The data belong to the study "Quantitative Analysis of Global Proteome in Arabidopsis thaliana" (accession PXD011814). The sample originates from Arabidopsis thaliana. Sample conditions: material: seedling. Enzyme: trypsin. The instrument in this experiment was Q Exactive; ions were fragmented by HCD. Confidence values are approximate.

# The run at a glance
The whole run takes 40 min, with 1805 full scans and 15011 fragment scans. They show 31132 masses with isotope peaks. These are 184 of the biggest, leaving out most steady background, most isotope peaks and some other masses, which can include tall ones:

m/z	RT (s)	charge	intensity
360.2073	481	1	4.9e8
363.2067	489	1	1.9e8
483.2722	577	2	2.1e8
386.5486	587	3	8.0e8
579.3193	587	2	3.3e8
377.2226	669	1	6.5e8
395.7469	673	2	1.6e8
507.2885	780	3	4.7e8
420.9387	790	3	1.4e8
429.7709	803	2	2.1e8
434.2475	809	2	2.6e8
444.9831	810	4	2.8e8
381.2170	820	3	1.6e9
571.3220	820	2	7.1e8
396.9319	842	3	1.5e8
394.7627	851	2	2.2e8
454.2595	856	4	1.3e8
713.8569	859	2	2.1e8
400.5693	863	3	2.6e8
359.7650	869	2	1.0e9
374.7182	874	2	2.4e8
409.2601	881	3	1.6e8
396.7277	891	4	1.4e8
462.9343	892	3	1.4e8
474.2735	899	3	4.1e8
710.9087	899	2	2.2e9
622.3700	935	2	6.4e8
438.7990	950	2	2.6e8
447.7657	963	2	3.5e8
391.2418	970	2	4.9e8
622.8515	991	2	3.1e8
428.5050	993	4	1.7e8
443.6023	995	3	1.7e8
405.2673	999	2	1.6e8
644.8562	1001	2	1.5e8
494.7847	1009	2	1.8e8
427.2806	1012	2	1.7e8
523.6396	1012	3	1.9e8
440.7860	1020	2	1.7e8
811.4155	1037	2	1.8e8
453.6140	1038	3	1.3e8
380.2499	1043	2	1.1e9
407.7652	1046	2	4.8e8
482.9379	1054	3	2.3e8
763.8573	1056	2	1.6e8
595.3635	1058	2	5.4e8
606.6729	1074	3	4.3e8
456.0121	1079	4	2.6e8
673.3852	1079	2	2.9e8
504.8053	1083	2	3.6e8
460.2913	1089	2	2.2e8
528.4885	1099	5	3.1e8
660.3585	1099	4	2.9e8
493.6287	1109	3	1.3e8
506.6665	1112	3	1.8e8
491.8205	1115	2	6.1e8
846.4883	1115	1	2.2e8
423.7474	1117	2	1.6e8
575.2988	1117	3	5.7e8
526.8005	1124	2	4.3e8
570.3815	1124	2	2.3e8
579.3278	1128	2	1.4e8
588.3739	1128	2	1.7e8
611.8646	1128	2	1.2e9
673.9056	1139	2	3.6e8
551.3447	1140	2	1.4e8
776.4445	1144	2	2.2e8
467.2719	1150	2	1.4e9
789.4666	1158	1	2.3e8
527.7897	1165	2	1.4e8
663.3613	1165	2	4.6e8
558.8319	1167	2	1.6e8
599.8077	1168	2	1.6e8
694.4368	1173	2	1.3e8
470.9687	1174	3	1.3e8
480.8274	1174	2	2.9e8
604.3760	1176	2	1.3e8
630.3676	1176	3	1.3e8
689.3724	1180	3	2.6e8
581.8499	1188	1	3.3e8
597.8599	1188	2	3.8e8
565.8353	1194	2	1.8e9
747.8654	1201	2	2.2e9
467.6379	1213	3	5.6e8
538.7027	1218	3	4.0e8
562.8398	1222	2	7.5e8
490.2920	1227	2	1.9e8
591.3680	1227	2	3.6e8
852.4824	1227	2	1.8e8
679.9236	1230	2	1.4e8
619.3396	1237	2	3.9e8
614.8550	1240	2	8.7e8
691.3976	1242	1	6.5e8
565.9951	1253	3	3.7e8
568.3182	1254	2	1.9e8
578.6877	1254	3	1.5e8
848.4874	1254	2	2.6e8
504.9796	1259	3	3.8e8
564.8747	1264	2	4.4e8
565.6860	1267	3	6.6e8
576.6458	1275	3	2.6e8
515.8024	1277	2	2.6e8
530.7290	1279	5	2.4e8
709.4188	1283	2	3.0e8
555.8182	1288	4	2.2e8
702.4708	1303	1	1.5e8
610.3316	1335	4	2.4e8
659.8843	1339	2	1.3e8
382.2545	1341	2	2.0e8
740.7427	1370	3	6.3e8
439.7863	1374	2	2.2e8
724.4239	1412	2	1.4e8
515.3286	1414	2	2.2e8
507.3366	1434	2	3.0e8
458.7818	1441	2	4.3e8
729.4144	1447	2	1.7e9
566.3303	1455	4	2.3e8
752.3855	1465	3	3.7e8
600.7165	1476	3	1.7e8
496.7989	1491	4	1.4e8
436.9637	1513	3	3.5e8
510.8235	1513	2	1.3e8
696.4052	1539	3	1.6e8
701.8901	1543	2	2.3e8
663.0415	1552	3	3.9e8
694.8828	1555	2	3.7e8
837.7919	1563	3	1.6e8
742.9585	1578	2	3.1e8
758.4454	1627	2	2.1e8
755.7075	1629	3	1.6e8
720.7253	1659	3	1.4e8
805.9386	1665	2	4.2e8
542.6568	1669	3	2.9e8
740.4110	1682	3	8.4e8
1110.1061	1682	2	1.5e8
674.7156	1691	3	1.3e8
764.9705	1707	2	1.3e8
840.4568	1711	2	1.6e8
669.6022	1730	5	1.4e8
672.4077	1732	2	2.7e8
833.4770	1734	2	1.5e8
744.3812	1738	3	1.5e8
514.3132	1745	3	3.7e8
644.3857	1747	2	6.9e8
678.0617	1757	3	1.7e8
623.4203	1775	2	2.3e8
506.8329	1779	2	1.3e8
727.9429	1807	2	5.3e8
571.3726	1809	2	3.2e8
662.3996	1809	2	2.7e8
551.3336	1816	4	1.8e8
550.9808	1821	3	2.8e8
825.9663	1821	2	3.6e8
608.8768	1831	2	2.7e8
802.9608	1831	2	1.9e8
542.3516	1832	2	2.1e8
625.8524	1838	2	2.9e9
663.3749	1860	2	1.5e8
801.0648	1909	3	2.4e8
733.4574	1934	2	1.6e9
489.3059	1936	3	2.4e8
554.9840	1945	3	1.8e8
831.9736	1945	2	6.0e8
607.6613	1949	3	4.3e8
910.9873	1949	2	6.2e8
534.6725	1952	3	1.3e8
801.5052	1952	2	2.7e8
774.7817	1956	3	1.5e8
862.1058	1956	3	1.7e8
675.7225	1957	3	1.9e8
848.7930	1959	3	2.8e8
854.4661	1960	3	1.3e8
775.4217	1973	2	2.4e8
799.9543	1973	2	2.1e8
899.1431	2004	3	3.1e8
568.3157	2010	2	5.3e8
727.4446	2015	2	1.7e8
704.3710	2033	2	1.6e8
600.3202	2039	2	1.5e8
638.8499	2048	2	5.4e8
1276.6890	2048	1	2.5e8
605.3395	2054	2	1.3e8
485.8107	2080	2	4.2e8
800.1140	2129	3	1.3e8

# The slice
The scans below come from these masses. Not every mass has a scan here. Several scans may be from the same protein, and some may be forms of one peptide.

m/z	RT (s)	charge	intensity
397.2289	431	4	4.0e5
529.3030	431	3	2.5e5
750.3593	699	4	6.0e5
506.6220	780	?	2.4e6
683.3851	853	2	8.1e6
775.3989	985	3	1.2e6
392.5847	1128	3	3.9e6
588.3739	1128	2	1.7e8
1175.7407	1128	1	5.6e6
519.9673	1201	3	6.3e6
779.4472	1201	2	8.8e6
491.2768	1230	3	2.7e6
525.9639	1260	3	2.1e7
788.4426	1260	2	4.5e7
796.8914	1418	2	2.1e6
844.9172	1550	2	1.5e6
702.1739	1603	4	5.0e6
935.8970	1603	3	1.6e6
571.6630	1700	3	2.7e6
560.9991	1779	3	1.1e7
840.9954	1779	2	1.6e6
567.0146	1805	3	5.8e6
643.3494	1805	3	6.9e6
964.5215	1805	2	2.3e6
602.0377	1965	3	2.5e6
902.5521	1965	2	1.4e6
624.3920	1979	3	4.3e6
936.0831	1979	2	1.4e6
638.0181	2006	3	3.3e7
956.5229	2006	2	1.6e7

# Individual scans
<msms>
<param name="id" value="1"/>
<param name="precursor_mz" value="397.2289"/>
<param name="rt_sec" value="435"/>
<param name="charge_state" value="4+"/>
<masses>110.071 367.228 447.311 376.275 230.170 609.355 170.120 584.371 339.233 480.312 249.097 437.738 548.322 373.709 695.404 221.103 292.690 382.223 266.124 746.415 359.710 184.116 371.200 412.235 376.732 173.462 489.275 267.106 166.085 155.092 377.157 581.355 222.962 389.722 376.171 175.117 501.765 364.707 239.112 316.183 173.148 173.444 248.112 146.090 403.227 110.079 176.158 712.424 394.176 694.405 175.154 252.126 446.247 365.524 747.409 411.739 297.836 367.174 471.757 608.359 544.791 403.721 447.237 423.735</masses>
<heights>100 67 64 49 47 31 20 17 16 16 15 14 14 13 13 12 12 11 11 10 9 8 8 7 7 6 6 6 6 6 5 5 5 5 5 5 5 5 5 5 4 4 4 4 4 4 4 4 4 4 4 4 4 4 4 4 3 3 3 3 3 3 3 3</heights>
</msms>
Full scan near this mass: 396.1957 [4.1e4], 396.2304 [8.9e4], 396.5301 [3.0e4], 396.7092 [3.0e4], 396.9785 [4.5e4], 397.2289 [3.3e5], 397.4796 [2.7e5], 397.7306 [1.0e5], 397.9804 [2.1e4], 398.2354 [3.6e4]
Peptide: (+229.16)-HLEHQQHAK(+229.16) - 99%
Matched peaks:
  110.071 imm H
  367.228 b1
  447.311 y2
  376.275 y1
  230.170 intact tag
  609.355 b3
  584.371 y3
  339.233 a1
  480.312 b2
  249.097 int(EH-H2O)
  437.738 b5++
  373.709 b4++
  695.404 y4-NH3
  292.690 y3++
  266.124 int(HQ)
  746.415 b4
  184.116 b1++
  412.235 y5-NH3++
  489.275 y6++
  267.106 int(EH)
  581.355 a3
  501.765 b6++
  364.707 b4-H2O++
  239.112 int(EH-CO)
  712.424 y4
  544.791 y7-H2O++

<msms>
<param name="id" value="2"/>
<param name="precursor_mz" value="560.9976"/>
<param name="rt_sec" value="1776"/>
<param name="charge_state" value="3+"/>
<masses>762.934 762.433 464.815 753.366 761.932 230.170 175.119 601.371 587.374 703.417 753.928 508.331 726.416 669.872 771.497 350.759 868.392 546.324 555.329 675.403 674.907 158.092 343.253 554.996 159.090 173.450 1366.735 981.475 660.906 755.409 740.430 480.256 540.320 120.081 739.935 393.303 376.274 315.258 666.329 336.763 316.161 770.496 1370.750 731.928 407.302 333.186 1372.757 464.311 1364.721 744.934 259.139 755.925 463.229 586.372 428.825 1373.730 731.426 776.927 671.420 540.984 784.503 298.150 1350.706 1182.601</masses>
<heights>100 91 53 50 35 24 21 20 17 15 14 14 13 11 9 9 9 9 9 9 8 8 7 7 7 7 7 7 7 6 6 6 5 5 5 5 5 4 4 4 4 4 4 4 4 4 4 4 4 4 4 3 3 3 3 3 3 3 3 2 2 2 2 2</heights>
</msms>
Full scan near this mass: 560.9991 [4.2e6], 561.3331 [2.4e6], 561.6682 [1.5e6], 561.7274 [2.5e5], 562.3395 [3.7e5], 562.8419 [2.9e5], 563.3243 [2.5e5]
Peptide: (+229.16)-LK(+229.16)IDSWFGTR - 99%
Matched peaks:
  464.815 b4++
  753.366 y6
  230.170 intact tag
  175.119 y1
  601.371 b6++
  703.417 b8++
  508.331 b5++
  669.872 y9++
  350.759 b2++
  868.392 y7
  555.329 p-NH3+++
  675.403 b7++ iso1
  674.907 b7++
  158.092 y1-NH3
  343.253 b1
  554.996 p-H2O+++
  159.090 imm W
  981.475 y8
  480.256 y4
  120.081 imm F
  315.258 a1
  666.329 y5
  316.161 y3-NH3
  407.302 b3++
  333.186 y3
  744.934 b9-H2O++
  259.139 y2-NH3
  463.229 y4-NH3
  586.372 int(K(+229.16)ID)

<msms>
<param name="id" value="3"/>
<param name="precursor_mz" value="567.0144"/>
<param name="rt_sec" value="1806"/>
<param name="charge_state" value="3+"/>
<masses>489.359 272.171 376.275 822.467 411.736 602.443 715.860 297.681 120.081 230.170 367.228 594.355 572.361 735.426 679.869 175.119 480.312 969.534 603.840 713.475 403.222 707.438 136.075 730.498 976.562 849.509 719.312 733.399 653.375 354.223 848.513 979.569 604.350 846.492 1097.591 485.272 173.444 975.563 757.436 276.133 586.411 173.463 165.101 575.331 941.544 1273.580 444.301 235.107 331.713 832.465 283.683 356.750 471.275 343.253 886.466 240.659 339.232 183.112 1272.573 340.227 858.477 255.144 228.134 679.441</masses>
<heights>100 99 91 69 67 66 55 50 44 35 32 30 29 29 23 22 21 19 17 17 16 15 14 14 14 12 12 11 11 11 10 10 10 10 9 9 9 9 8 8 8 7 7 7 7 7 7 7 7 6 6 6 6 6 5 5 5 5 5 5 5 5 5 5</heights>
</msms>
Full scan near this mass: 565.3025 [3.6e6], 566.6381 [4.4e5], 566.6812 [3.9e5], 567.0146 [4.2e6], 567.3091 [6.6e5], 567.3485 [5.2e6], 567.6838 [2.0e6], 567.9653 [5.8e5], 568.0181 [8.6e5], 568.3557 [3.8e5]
Peptide: (+229.16)-HLNLDFQLIK(+229.16) - 99%
Matched peaks:
  489.359 y2
  376.275 y1
  822.467 b5
  411.736 b5++
  602.443 y3
  297.681 b3++
  120.081 imm F
  230.170 intact tag
  367.228 b1
  594.355 b3
  480.312 b2
  969.534 b6
  713.475 y4-NH3
  403.222 b5-NH3++
  707.438 b4
  730.498 y4
  653.375 b9-H2O++
  354.223 b4++
  1097.591 b7
  485.272 b6++
  975.563 y6-NH3
  276.133 int(FQ)
  941.544 a6
  240.659 b2++
  339.232 a1
  228.134 int(LN)
  679.441 a4

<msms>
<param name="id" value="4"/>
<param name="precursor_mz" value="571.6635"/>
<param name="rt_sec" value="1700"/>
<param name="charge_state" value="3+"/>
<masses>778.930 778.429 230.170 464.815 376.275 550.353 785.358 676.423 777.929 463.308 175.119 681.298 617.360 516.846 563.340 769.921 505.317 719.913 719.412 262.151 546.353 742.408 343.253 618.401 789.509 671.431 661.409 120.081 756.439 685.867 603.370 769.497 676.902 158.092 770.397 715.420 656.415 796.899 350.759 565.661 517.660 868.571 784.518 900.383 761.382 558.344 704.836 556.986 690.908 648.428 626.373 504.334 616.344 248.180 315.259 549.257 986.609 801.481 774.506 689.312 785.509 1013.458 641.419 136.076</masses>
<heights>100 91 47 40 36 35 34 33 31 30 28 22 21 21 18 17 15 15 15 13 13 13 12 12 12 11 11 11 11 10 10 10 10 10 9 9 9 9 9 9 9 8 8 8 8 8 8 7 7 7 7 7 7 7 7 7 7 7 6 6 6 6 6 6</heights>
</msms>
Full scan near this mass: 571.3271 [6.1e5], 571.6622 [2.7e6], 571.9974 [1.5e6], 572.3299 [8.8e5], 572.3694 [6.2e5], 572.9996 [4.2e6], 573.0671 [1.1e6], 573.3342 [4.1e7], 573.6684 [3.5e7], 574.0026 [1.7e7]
Compared with scan 2, this peptide measures about 32.00 Da heavier. Recurring here: that scan's b1, b2++, b4++ and y1. Moved by the same mass, divided by the ion's charge: scan 2's b6++ to 617.360, b8++ to 719.412, y6 to 785.358, y7 to 900.383, y8 to 1013.458.
Peptide: (+229.16)-LK(+229.16)IDSW(+31.99)FGTR - 90%
Matched peaks:
  230.170 intact tag
  464.815 b4++
  785.358 y6
  175.119 y1
  681.298 y5-NH3
  617.360 b6++
  719.913 b8++ iso1
  719.412 b8++
  343.253 b1
  120.081 imm F
  685.867 y9++
  158.092 y1-NH3
  350.759 b2++
  565.661 p-H2O+++
  900.383 y7
  315.259 a1
  1013.458 y8

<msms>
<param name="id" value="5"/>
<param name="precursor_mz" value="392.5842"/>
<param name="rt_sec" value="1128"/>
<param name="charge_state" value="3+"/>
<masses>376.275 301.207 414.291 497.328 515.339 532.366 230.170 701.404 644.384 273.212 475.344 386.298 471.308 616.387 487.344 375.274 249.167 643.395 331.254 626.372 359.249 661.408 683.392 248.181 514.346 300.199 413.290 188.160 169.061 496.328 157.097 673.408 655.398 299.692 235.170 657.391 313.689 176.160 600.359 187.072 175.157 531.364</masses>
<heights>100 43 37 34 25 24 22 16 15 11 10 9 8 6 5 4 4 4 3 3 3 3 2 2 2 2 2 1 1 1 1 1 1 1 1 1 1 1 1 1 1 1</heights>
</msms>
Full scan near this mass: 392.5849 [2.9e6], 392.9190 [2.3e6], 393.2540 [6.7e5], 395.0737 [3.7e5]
Peptide: (+229.16)-ALTEGVK(+229.16) - 95%
Matched peaks:
  376.275 y1
  301.207 b1
  414.291 b2
  497.328 b3-H2O
  515.339 b3
  532.366 y3
  230.170 intact tag
  701.404 b5
  644.384 b4
  273.212 a1
  475.344 y2
  386.298 a2
  616.387 a4
  487.344 a3
  643.395 y4-H2O
  626.372 b4-H2O
  359.249 y1-NH3
  661.408 y4
  683.392 b5-H2O
  169.061 int(EG-H2O)
  157.097 int(GV)
  673.408 a5
  187.072 int(EG)

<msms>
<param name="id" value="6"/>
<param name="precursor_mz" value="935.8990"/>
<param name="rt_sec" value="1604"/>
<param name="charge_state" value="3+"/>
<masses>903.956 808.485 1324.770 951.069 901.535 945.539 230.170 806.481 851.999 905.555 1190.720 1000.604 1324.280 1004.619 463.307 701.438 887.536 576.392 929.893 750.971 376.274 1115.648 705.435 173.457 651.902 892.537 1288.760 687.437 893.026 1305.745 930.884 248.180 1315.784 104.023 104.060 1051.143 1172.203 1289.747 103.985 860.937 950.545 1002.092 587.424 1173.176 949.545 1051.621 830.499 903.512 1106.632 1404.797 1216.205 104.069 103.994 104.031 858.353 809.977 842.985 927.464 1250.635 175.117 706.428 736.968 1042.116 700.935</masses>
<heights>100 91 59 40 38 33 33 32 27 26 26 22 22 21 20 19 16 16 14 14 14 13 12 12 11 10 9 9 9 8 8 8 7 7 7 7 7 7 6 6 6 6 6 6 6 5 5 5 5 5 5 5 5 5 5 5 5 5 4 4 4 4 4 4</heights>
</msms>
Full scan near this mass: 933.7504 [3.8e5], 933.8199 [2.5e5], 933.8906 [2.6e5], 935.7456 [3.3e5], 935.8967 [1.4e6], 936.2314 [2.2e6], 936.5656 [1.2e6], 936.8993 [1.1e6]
Peptide: (+229.16)-K(+229.16)NEDK(+229.16)VVDSVVVTELSK(+229.16) - 99%
Matched peaks:
  808.485 b8++
  951.069 b11++
  901.535 b10++
  945.539 b4
  230.170 intact tag
  806.481 y5
  851.999 b9++
  905.555 y6
  1190.720 y9
  1000.604 b12++
  1004.619 y7
  463.307 y2
  701.438 b6++
  887.536 y6-H2O
  576.392 y3
  929.893 p-H2O+++
  750.971 b7++
  376.274 y1
  1115.648 b14++
  705.435 y4
  651.902 b5++
  892.537 b10-H2O++
  893.026 b10-NH3++
  1305.745 y10
  587.424 b1
  1042.116 b13-H2O++

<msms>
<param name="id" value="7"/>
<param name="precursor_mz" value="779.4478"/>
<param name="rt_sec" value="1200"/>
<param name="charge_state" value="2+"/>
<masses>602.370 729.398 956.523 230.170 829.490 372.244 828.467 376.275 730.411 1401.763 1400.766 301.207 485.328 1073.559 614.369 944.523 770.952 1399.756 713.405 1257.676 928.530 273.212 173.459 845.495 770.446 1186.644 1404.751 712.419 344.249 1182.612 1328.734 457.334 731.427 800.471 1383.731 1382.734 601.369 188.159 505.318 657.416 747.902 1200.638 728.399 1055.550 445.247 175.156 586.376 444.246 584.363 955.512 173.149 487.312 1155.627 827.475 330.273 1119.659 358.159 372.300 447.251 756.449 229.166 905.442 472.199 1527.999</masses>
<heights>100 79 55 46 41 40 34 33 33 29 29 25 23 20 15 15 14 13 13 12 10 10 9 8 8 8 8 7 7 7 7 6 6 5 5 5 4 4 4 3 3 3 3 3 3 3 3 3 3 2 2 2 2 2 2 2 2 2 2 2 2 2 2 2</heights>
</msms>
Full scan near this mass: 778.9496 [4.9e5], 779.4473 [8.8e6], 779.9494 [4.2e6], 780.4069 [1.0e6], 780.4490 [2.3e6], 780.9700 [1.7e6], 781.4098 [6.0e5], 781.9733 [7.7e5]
Peptide: (+229.16)-AAIEDVQPEK(+229.16) - 99%
Matched peaks:
  602.370 y3
  729.398 b5
  956.523 b7
  230.170 intact tag
  829.490 y5
  372.244 b2
  828.467 b6
  376.275 y1
  301.207 b1
  485.328 b3
  1073.559 y7
  614.369 b4
  944.523 y6
  770.952 p-H2O++ iso1
  713.405 y4-NH3
  1257.676 y9
  928.530 a7
  273.212 a1
  770.446 p-H2O++
  1186.644 y8
  712.419 y4-H2O
  344.249 a2
  1182.612 b9
  457.334 a3
  800.471 a6
  505.318 y2
  1055.550 y7-H2O
  586.376 a4
  584.363 y3-H2O
  487.312 y2-H2O
  358.159 int(IED)

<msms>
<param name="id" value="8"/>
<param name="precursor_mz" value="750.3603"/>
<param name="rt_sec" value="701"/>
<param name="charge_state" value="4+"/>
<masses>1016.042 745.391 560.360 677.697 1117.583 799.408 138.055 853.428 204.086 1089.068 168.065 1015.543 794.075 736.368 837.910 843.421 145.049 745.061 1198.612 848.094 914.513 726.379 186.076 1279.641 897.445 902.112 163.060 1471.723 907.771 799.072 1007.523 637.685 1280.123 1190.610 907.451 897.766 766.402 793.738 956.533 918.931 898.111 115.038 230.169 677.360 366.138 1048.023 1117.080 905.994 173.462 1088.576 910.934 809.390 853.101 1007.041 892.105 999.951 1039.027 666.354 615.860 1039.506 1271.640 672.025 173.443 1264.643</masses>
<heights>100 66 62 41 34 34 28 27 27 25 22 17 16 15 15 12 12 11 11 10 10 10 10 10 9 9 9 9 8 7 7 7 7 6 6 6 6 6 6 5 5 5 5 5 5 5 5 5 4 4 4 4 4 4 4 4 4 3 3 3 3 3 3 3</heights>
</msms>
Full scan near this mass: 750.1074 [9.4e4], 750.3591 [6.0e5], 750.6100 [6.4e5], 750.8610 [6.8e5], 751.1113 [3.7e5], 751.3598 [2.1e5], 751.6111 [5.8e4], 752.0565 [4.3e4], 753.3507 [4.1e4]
Peptide: none found

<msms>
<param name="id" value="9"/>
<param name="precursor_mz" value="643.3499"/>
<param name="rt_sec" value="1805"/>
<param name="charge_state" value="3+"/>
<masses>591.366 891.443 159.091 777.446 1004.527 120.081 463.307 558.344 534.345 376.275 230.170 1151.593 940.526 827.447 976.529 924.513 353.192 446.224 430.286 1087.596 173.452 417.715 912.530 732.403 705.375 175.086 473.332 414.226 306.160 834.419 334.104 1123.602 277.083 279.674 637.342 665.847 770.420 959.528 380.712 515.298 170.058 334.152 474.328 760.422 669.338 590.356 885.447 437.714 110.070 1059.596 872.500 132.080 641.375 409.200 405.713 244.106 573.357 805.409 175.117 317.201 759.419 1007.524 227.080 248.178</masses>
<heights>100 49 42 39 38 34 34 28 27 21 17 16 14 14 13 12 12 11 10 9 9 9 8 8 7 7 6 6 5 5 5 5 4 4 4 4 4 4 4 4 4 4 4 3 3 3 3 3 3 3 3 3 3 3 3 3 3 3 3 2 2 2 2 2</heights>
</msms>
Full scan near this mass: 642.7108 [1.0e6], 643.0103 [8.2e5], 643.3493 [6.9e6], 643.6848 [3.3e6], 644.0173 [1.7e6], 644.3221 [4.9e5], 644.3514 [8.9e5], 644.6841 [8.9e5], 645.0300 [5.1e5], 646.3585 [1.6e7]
Peptide: (+229.16)-SIQM(+15.99)EGLFWGASK(+229.16) - 99%
Matched peaks:
  591.366 y4
  891.443 b6
  159.091 imm W
  777.446 y5
  1004.527 b7
  120.081 imm F
  463.307 y2
  558.344 b3
  534.345 y3
  376.275 y1
  230.170 intact tag
  1151.593 b8
  940.526 b7-CH4SO
  827.447 b6-CH4SO
  976.529 a7
  924.513 y6
  430.286 b2
  1087.596 b8-CH4SO
  705.375 b4
  306.160 int(FW-CO)
  834.419 b5
  334.104 int(M(+15.99)EG)
  1123.602 a8
  277.083 int(M(+15.99)E)
  637.342 p-H2O+++
  770.420 b5-CH4SO
  380.712 y5-NH3++
  334.152 int(FW)
  760.422 y5-NH3
  244.106 int(WG)
  573.357 y4-H2O
  317.201 b1

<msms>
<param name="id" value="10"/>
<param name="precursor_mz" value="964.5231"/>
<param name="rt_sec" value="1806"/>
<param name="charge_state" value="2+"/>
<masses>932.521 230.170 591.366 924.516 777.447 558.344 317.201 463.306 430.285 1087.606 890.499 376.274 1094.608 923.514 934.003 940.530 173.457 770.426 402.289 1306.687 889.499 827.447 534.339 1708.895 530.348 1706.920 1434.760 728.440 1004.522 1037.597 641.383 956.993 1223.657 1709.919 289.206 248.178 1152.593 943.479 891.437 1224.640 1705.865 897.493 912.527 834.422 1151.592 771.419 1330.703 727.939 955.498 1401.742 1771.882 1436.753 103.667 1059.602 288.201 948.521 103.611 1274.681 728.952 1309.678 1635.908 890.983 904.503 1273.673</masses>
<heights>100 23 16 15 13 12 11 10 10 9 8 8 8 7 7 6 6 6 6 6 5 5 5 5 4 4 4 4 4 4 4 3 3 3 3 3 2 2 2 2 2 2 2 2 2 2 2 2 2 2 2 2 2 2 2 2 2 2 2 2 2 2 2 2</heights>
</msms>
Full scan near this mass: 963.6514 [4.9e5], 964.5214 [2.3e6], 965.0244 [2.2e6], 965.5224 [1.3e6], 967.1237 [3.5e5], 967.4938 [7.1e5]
Same neutral mass as scan 9, in a different charge state and at about the same time. The peaks in common include scan 9's b7, b8, y1, y2, y3, y4, y5 and y6.
Peptide: (+229.16)-SIQM(+15.99)EGLFWGASK(+229.16) - 99%
Matched peaks:
  932.521 p-CH4SO++
  230.170 intact tag
  591.366 y4
  924.516 y6
  777.447 y5
  558.344 b3
  317.201 b1
  463.306 y2
  430.285 b2
  376.274 y1
  1094.608 y8
  940.530 b7-CH4SO
  770.426 b5-CH4SO
  402.289 a2
  1306.687 y10-CH4SO
  827.447 b6-CH4SO
  534.339 y3
  530.348 a3
  1434.760 y11-CH4SO
  1004.522 b7
  1037.597 y7
  641.383 b4-CH4SO
  1223.657 y9
  289.206 a1
  1152.593 b8 iso1
  891.437 b6
  834.422 b5
  1151.592 b8
  1330.703 b10-CH4SO
  955.498 p-H2O++
  1274.681 b9-CH4SO iso1
  1273.673 b9-CH4SO

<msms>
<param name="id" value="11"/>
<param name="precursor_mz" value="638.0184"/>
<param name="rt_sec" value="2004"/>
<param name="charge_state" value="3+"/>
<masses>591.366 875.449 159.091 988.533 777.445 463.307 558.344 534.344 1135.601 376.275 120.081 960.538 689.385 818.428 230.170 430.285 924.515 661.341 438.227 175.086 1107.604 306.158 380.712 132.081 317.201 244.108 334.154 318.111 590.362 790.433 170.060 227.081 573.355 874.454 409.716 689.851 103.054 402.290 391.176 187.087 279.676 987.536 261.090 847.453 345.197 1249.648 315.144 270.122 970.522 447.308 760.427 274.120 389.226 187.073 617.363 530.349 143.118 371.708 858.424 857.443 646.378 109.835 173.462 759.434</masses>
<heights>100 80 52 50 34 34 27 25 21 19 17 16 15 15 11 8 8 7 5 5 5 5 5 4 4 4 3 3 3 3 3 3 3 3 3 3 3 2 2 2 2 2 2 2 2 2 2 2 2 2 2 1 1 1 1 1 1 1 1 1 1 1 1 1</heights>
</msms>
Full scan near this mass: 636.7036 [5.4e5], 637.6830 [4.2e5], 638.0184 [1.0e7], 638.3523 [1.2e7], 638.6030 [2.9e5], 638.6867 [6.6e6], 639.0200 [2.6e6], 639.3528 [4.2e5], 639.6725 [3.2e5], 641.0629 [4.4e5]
Against scan 9, the neutral mass is about 15.99 Da lighter. Recurring here: that scan's b2, b3, y1, y2, y3, y4, y5 and y6. Shifted by that mass: that scan's b4 to 689.385, b5 to 818.428, b6 to 875.449, b7 to 988.533, b8 to 1135.601.
Peptide: (+229.16)-SIQMEGLFWGASK(+229.16) - 99%
Matched peaks:
  591.366 y4
  875.449 b6
  159.091 imm W
  988.533 b7
  777.445 y5
  463.307 y2
  558.344 b3
  534.344 y3
  1135.601 b8
  376.275 y1
  120.081 imm F
  960.538 a7
  689.385 b4
  818.428 b5
  230.170 intact tag
  430.285 b2
  924.515 y6
  1107.604 a8
  306.158 int(FW-CO)
  380.712 y5-NH3++
  317.201 b1
  244.108 int(WG)
  334.154 int(FW)
  318.111 int(MEG)
  790.433 a5
  573.355 y4-H2O
  402.290 a2
  391.176 int(FWG)
  261.090 int(ME)
  847.453 a6
  315.144 int(WGA)
  970.522 b7-H2O
  389.226 y5++
  187.073 int(EG)
  530.349 a3
  858.424 b6-NH3
  857.443 b6-H2O
  759.434 y5-H2O

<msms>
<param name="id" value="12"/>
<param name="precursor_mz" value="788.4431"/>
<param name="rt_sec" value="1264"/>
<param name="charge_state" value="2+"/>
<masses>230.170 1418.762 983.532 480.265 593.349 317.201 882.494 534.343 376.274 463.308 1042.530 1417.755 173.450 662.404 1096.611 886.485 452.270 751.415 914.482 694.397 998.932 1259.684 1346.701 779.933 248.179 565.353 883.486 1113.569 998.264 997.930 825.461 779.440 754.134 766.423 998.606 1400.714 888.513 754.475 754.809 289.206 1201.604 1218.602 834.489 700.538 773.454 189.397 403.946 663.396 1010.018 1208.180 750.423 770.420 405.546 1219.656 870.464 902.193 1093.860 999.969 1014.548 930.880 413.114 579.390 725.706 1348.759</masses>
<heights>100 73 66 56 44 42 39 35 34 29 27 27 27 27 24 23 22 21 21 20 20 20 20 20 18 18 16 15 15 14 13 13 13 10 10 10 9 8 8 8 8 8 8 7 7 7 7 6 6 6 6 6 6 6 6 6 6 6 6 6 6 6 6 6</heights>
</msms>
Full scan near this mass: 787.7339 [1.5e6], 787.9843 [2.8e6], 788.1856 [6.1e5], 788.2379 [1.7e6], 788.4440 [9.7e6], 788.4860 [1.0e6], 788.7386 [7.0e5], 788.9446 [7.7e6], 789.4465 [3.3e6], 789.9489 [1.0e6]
Peptide: (+229.16)-SYITGYQASK(+229.16) - 99%
Matched peaks:
  230.170 intact tag
  983.532 y7
  480.265 b2
  593.349 b3
  317.201 b1
  882.494 y6
  534.343 y3
  376.274 y1
  463.308 y2
  1042.530 b7
  662.404 y4
  1096.611 y8
  886.485 a6
  452.270 a2
  751.415 b5
  914.482 b6
  694.397 b4
  1259.684 y9
  779.933 p-NH3++
  565.353 a3
  1113.569 b8
  825.461 y5
  779.440 p-H2O++
  289.206 a1
  1014.548 a7

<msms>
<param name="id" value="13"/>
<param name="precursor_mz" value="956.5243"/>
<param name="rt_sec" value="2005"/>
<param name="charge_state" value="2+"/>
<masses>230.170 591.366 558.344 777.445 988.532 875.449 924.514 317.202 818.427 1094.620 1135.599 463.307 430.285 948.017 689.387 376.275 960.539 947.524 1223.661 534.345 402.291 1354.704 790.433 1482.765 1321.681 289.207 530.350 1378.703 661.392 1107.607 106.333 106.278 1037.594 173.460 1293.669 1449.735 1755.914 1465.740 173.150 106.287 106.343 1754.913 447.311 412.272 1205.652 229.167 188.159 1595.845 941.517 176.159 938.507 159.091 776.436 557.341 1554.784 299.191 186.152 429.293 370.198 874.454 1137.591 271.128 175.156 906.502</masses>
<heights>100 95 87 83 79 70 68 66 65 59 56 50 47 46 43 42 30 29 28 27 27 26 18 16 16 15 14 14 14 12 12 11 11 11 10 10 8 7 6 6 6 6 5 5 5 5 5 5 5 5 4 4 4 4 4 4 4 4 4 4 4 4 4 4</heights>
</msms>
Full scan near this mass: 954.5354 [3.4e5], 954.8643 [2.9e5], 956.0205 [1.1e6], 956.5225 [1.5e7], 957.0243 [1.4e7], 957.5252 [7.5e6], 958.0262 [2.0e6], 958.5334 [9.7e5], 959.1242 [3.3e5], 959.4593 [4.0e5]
Same neutral mass as scan 11, in a different charge state and at about the same time. Recurring here: scan 11's b7, b8, y1, y2, y3, y4, y5 and y6.
Peptide: (+229.16)-SIQMEGLFWGASK(+229.16) - 99%
Matched peaks:
  230.170 intact tag
  591.366 y4
  558.344 b3
  777.445 y5
  988.532 b7
  875.449 b6
  924.514 y6
  317.202 b1
  818.427 b5
  1094.620 y8
  1135.599 b8
  463.307 y2
  430.285 b2
  948.017 p-NH3++
  689.387 b4
  376.275 y1
  960.539 a7
  947.524 p-H2O++
  1223.661 y9
  534.345 y3
  402.291 a2
  1354.704 y10
  790.433 a5
  1482.765 y11
  1321.681 b9
  289.207 a1
  530.350 a3
  1378.703 b10
  661.392 a4
  1107.607 a8
  1037.594 y7
  1449.735 b11
  1465.740 y11-NH3
  412.272 b2-H2O
  1205.652 y9-H2O
  1595.845 y12
  159.091 imm W
  906.502 y6-H2O

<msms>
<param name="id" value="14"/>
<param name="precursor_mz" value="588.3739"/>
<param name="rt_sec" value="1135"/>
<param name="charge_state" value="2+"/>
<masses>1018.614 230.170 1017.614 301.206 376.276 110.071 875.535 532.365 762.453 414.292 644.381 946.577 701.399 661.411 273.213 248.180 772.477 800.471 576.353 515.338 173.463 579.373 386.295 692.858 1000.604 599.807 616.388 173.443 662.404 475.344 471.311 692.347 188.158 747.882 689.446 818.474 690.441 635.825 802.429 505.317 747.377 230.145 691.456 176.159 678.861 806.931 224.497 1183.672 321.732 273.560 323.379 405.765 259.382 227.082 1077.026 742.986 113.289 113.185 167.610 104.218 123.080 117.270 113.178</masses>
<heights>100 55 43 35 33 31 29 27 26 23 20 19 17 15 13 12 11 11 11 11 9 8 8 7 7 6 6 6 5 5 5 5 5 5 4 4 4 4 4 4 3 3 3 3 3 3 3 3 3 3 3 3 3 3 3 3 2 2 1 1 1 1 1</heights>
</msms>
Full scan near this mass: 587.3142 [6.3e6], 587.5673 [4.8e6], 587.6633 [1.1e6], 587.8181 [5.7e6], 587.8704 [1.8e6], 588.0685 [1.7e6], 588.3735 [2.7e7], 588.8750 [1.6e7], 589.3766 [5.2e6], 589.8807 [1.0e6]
The same neutral mass as scan 5, at another charge and at about the same time. Recurring here: scan 5's b2, b3, b4, b5, y1, y2, y3 and y4.
Peptide: (+229.16)-ALTEGVK(+229.16) - 95%
Matched peaks:
  230.170 intact tag
  301.206 b1
  376.276 y1
  875.535 y6
  532.365 y3
  762.453 y5
  414.292 b2
  644.381 b4
  701.399 b5
  661.411 y4
  273.213 a1
  772.477 a6
  800.471 b6
  515.338 b3
  579.373 p-H2O++
  386.295 a2
  616.388 a4
  475.344 y2

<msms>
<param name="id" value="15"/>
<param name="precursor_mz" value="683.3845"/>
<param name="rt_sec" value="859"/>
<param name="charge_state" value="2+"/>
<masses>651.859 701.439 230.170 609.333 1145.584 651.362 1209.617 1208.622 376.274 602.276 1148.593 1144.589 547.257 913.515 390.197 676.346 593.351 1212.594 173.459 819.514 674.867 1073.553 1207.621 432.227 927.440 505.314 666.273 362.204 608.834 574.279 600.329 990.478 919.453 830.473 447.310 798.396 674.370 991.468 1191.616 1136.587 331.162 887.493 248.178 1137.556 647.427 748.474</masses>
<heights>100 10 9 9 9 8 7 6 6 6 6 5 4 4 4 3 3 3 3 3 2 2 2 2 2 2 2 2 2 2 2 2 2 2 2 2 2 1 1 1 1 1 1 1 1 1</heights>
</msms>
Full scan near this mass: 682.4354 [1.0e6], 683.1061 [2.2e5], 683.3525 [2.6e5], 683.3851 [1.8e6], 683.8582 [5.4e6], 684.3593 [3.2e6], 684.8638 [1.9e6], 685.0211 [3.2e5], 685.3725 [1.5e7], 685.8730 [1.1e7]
Peptide: (+229.16)-SDDATTVAK(+229.16) - 90%
Matched peaks:
  230.170 intact tag
  376.274 y1
  547.257 b3
  819.514 y6
  674.867 p-NH3++
  432.227 b2
  919.453 b7
  447.310 y2
  647.427 y4
  748.474 y5

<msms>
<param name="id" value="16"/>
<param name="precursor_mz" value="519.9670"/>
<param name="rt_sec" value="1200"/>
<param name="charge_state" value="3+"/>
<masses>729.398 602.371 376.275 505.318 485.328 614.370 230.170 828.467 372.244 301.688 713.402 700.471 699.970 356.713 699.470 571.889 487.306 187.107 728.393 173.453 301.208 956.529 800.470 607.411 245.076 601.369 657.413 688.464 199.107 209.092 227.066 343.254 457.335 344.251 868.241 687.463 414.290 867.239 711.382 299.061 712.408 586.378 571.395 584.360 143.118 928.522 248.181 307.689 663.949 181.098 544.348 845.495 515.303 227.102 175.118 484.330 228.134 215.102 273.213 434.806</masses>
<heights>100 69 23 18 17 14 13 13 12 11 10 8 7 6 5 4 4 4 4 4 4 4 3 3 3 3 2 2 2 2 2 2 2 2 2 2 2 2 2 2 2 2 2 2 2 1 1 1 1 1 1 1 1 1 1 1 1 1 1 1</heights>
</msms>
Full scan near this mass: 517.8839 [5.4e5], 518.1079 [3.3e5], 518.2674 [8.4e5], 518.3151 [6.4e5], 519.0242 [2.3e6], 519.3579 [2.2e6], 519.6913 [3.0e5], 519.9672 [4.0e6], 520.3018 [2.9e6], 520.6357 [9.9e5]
The same neutral mass as scan 7, at another charge and at about the same time. Recurring here: that scan's b3, b4, b5, b6, b7, y1, y2 and y3.
Peptide: (+229.16)-AAIEDVQPEK(+229.16) - 99%
Matched peaks:
  729.398 b5
  602.371 y3
  376.275 y1
  505.318 y2
  485.328 b3
  614.370 b4
  230.170 intact tag
  828.467 b6
  372.244 b2
  301.688 y3++
  713.402 y4-NH3
  356.713 y4-H2O++
  487.306 y2-H2O
  187.107 int(DV-CO)
  301.208 b1
  956.529 b7
  800.470 a6
  245.076 int(ED)
  199.107 int(PE-CO)
  209.092 int(PE-H2O)
  227.066 int(ED-H2O)
  457.335 a3
  344.251 a2
  711.382 b5-H2O
  586.378 a4
  584.360 y3-H2O
  227.102 int(PE)
  228.134 int(VQ)
  215.102 int(DV)
  273.213 a1

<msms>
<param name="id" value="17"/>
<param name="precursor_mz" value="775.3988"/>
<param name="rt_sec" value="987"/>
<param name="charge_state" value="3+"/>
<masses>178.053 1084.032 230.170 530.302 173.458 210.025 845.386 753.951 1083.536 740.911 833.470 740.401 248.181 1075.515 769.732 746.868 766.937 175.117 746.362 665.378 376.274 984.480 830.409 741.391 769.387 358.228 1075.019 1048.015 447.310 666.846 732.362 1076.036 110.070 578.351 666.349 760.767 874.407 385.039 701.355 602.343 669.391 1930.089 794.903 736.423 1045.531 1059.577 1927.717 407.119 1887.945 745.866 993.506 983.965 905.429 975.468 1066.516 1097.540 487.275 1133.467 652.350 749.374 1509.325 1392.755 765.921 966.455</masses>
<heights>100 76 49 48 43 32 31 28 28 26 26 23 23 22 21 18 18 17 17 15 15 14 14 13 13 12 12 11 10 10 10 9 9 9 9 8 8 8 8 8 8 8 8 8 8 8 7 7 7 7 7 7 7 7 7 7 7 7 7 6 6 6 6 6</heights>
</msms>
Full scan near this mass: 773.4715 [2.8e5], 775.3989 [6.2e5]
Peptide: (+229.16)-QEENDK(+229.16)EC(+57.02)PASMAK(+229.16) - 99%
Matched peaks:
  230.170 intact tag
  845.386 b5
  833.470 y6
  740.401 y9++
  769.732 p-NH3+++
  746.868 b8++ iso1
  746.362 b8++
  665.378 y4
  376.274 y1
  830.409 b10++
  769.387 p-H2O+++
  358.228 b1
  447.310 y2
  666.846 b7++ iso1
  578.351 y3
  666.349 b7++
  736.423 y5
  993.506 y7
  983.965 y13++
  975.468 y13-NH3++
  487.275 b2
  966.455 b13-NH3++

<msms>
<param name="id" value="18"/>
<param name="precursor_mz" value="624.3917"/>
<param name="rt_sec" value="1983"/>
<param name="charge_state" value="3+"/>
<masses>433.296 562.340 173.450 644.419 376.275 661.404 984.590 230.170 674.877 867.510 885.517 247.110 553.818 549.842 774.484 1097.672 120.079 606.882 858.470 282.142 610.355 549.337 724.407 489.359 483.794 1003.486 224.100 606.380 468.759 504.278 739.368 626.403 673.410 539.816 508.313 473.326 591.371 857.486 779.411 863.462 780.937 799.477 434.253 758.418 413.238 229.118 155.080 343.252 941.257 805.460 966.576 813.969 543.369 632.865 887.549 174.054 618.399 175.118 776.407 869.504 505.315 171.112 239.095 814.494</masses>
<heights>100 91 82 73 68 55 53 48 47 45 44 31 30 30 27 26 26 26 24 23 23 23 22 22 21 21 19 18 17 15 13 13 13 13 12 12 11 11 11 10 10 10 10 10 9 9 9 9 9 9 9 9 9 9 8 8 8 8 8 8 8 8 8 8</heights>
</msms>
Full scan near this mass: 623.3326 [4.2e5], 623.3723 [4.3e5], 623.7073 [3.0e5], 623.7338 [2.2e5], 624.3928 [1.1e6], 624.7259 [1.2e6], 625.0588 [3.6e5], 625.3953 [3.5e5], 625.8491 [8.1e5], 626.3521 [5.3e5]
Peptide: (+229.16)-LSLTPGSVLLVEGK(+229.16) - 99%
Matched peaks:
  433.296 y2
  562.340 y3
  644.419 b4
  376.275 y1
  661.404 y4
  984.590 b8
  230.170 intact tag
  867.510 b7-H2O
  885.517 b7
  774.484 y5
  1097.672 b9
  626.403 b4-H2O
  229.118 int(VE)
  155.080 int(PG)
  343.252 b1
  966.576 b8-H2O
  543.369 b3

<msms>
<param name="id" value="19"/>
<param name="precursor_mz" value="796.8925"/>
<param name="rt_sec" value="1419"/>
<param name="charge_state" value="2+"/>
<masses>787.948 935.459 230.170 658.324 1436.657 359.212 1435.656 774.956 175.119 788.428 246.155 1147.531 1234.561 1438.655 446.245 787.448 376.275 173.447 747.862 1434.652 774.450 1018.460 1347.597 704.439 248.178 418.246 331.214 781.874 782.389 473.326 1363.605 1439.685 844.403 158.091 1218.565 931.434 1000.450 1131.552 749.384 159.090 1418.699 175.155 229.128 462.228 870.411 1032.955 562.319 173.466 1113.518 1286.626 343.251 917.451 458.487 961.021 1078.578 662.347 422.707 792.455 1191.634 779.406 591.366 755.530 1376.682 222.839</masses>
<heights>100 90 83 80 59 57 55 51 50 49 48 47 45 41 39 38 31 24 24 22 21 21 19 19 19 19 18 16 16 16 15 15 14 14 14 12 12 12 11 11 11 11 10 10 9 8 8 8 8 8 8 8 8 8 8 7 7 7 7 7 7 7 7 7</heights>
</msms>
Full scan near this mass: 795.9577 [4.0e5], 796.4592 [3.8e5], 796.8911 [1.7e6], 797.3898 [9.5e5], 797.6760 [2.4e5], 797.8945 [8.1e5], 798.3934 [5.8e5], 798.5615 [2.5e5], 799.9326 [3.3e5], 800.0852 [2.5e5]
Peptide: (+229.16)-ESPDWSSLSEAR - 99%
Matched peaks:
  935.459 y8
  230.170 intact tag
  658.324 b4
  359.212 b1
  175.119 y1
  246.155 y2
  1147.531 y10
  1234.561 y11
  446.245 b2
  1018.460 b7
  418.246 a2
  331.214 a1
  844.403 b5
  158.091 y1-NH3
  1218.565 b9
  931.434 b6
  1000.450 b7-H2O
  1131.552 b8
  749.384 y7
  159.090 imm W
  229.128 y2-NH3
  462.228 y4
  917.451 y8-H2O
  662.347 y6

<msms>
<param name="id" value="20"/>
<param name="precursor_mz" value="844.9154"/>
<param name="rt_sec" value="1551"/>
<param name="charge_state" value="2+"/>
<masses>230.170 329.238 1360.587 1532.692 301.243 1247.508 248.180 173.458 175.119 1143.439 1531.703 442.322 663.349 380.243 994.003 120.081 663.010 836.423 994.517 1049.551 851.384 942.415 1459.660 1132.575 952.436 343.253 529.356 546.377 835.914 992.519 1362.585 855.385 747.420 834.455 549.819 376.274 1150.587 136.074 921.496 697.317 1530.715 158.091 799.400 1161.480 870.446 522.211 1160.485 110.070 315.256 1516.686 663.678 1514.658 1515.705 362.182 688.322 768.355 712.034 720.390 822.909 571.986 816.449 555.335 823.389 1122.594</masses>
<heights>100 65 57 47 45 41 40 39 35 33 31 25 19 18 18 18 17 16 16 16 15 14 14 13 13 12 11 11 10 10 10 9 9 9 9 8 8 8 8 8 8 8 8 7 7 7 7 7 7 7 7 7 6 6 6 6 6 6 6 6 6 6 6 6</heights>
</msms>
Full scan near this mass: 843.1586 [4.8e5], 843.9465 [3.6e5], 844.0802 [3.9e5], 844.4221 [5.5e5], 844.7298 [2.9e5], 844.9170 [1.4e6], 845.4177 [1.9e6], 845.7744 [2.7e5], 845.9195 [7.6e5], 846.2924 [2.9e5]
Peptide: (+229.16)-VISW(+31.99)SSAGTC(+57.02)GFR - 90%
Matched peaks:
  230.170 intact tag
  329.238 b1
  1360.587 y12
  301.243 a1
  1247.508 y11
  175.119 y1
  1143.439 y10-NH3
  442.322 b2
  120.081 imm F
  836.423 p-H2O++ iso1
  1049.551 b8
  942.415 y9
  1132.575 b9-H2O
  529.356 b3
  835.914 p-H2O++
  992.519 b7
  855.385 y8
  747.420 b4
  834.455 b5
  1150.587 b9
  921.496 b6
  697.317 y6
  158.091 y1-NH3
  1161.480 y10 iso1
  522.211 y4-NH3
  1160.485 y10
  362.182 y3-NH3
  768.355 y7
  816.449 b5-H2O
  1122.594 a9

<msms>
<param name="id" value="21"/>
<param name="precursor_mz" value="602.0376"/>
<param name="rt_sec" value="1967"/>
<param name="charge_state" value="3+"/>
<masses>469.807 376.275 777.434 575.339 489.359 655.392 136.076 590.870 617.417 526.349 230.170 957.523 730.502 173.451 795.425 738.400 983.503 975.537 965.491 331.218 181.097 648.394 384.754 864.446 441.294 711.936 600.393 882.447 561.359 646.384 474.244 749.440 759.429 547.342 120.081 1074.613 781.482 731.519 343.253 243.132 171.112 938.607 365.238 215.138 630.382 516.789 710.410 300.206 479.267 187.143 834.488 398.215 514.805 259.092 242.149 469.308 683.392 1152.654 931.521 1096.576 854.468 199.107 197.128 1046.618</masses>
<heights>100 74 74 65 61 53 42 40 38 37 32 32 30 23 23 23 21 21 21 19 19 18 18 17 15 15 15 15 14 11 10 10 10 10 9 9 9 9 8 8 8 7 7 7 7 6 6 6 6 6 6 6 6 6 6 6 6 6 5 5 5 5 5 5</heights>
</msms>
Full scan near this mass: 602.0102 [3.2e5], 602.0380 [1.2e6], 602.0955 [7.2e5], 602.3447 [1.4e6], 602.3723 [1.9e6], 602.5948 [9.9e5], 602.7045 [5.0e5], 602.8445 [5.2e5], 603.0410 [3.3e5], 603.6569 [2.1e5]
Peptide: (+229.16)-IFASEPTVLQLK(+229.16) - 99%
Matched peaks:
  376.275 y1
  777.434 b5
  489.359 y2
  617.417 y3
  230.170 intact tag
  957.523 b7-H2O
  730.502 y4
  975.537 b7
  648.394 b4
  600.393 y3-NH3
  561.359 b3
  749.440 a5
  759.429 b5-H2O
  120.081 imm F
  343.253 b1
  630.382 b4-H2O

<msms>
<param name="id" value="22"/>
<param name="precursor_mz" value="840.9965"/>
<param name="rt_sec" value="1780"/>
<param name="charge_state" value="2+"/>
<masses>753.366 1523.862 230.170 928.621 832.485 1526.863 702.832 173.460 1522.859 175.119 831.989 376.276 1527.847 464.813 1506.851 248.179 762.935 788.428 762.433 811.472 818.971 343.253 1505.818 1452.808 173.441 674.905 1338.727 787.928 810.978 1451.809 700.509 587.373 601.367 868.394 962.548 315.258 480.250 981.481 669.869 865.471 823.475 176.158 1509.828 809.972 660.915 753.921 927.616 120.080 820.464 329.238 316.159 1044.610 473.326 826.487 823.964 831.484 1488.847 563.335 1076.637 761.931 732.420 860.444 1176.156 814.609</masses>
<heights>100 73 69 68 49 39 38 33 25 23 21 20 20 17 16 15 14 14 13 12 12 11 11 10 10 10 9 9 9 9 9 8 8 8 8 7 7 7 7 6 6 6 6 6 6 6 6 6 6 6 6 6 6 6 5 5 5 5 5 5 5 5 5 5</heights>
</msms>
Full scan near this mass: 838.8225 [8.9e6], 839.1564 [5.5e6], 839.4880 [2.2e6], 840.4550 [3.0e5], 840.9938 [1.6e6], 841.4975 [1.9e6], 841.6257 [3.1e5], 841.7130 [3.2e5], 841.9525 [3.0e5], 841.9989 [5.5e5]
Same neutral mass as scan 2, in a different charge state and at about the same time. The peaks in common include that scan's b6++, b7++, y1, y4, y6, y7, y8 and y9++.
Peptide: (+229.16)-LK(+229.16)IDSWFGTR - 99%
Matched peaks:
  753.366 y6
  230.170 intact tag
  928.621 b4
  832.485 p-NH3++
  175.119 y1
  831.989 p-H2O++
  1506.851 b9
  343.253 b1
  674.905 b7++
  1338.727 y9
  700.509 b2
  601.367 b6++
  868.394 y7
  315.258 a1
  480.250 y4
  981.481 y8
  669.869 y9++
  120.080 imm F
  316.159 y3-NH3
  1488.847 b9-H2O

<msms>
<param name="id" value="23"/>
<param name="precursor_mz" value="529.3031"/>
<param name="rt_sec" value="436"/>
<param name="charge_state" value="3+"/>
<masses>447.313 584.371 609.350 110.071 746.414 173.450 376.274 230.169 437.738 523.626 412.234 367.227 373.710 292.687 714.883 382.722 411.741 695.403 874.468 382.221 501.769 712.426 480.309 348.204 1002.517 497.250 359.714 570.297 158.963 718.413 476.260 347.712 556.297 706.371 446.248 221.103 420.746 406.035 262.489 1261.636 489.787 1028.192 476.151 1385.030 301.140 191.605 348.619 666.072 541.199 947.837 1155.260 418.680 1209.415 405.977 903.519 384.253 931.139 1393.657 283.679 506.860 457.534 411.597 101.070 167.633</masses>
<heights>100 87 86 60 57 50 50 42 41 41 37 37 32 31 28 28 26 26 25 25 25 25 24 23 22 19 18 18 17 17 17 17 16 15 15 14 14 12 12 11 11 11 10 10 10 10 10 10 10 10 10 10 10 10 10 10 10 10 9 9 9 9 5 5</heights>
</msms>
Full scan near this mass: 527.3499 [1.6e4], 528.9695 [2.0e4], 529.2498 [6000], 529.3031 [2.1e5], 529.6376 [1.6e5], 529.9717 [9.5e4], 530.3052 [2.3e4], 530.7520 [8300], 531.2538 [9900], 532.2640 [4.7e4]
Same neutral mass as scan 1, in a different charge state and at about the same time. Recurring here: scan 1's b4++, b5++, b6++, y1, y2, y3, y3++ and y4.
Peptide: (+229.16)-HLEHQQHAK(+229.16) - 99%
Matched peaks:
  447.313 y2
  584.371 y3
  609.350 b3
  110.071 imm H
  746.414 b4
  376.274 y1
  230.169 intact tag
  437.738 b5++
  523.626 p-NH3+++
  412.234 y5-NH3++
  367.227 b1
  373.710 b4++
  292.687 y3++
  695.403 y4-NH3
  874.468 b5
  501.769 b6++
  712.426 y4
  480.309 b2
  348.204 y4-NH3++
  1002.517 b6
  570.297 b7++
  718.413 a4
  420.746 y5++
  101.070 imm Q

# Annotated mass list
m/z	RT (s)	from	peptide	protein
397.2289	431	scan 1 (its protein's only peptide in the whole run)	(+229.16)-HLEHQQHAK(+229.16)	AT4g30010/F6G3_40 (Q9SZV4) (rests on one peptide)
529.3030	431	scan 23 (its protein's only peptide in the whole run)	(+229.16)-HLEHQQHAK(+229.16)	AT4g30010/F6G3_40 (Q9SZV4) (rests on one peptide)
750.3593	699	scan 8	unknown	-
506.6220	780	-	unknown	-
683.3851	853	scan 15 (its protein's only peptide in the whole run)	(+229.16)-SDDATTVAK(+229.16)	WPP2 (rests on one peptide)
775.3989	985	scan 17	(+229.16)-QEENDK(+229.16)EC(+57.02)PASMAK(+229.16)	F10B6.11 (Q9LQV9)
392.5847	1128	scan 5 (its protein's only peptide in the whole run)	(+229.16)-ALTEGVK(+229.16)	CHLI1 (or a close relative) (rests on one peptide)
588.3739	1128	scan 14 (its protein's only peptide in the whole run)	(+229.16)-ALTEGVK(+229.16)	CHLI1 (or a close relative) (rests on one peptide)
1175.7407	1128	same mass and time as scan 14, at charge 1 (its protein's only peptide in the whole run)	(+229.16)-ALTEGVK(+229.16)	CHLI1 (or a close relative) (rests on one peptide)
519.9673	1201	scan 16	(+229.16)-AAIEDVQPEK(+229.16)	OOP
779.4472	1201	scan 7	(+229.16)-AAIEDVQPEK(+229.16)	OOP
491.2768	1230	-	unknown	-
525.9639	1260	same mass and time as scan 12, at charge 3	(+229.16)-SYITGYQASK(+229.16)	At1g30230 (or a close relative)
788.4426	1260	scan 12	(+229.16)-SYITGYQASK(+229.16)	At1g30230 (or a close relative)
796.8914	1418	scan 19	(+229.16)-ESPDWSSLSEAR	OOP
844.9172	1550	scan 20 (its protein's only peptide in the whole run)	(+229.16)-VISW(+31.99)SSAGTC(+57.02)GFR	rps11 (rests on one peptide)
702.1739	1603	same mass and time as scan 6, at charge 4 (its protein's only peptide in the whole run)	(+229.16)-K(+229.16)NEDK(+229.16)VVDSVVVTELSK(+229.16)	NEET (rests on one peptide)
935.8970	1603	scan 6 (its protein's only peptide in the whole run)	(+229.16)-K(+229.16)NEDK(+229.16)VVDSVVVTELSK(+229.16)	NEET (rests on one peptide)
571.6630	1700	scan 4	(+229.16)-LK(+229.16)IDSW(+31.99)FGTR	RPL9B
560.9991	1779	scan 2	(+229.16)-LK(+229.16)IDSWFGTR	RPL9B
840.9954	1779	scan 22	(+229.16)-LK(+229.16)IDSWFGTR	RPL9B
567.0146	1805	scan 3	(+229.16)-HLNLDFQLIK(+229.16)	RPL9B (or a close relative)
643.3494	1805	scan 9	(+229.16)-SIQM(+15.99)EGLFWGASK(+229.16)	At1g30230 (or a close relative)
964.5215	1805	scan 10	(+229.16)-SIQM(+15.99)EGLFWGASK(+229.16)	At1g30230 (or a close relative)
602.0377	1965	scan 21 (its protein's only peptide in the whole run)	(+229.16)-IFASEPTVLQLK(+229.16)	BSL2 (rests on one peptide)
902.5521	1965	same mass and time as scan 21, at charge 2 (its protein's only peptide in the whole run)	(+229.16)-IFASEPTVLQLK(+229.16)	BSL2 (rests on one peptide)
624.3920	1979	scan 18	(+229.16)-LSLTPGSVLLVEGK(+229.16)	F10B6.11 (Q9LQV9)
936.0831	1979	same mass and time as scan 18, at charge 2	(+229.16)-LSLTPGSVLLVEGK(+229.16)	F10B6.11 (Q9LQV9)
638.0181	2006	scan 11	(+229.16)-SIQMEGLFWGASK(+229.16)	At1g30230 (or a close relative)
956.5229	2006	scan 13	(+229.16)-SIQMEGLFWGASK(+229.16)	At1g30230 (or a close relative)

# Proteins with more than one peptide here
- Scans 2, 3, 4 and 22: 2 peptides of Large ribosomal subunit protein uL6z/uL6y (RPL9B, P49209). These scans cover residues 40-49 and 58-67 of its 194 residues. 1 of the peptides could also come from a close relative.
- Scans 7, 16 and 19: 2 peptides of Organellar oligopeptidase A, chloroplastic/mitochondrial (OOP, Q94AM1). These scans cover residues 178-187 and 209-220 of its 791 residues.
- Scans 9, 10, 11, 12 and 13: 2 peptides of Elongation factor 1-delta 1 (At1g30230, P48006). These scans cover residues 24-33 and 167-179 of its 231 residues. Each could also come from a close relative.
- Scans 17 and 18: 2 peptides of F10B6.11 (Q9LQV9). These scans cover residues 229-242 and 438-451 of its 625 residues.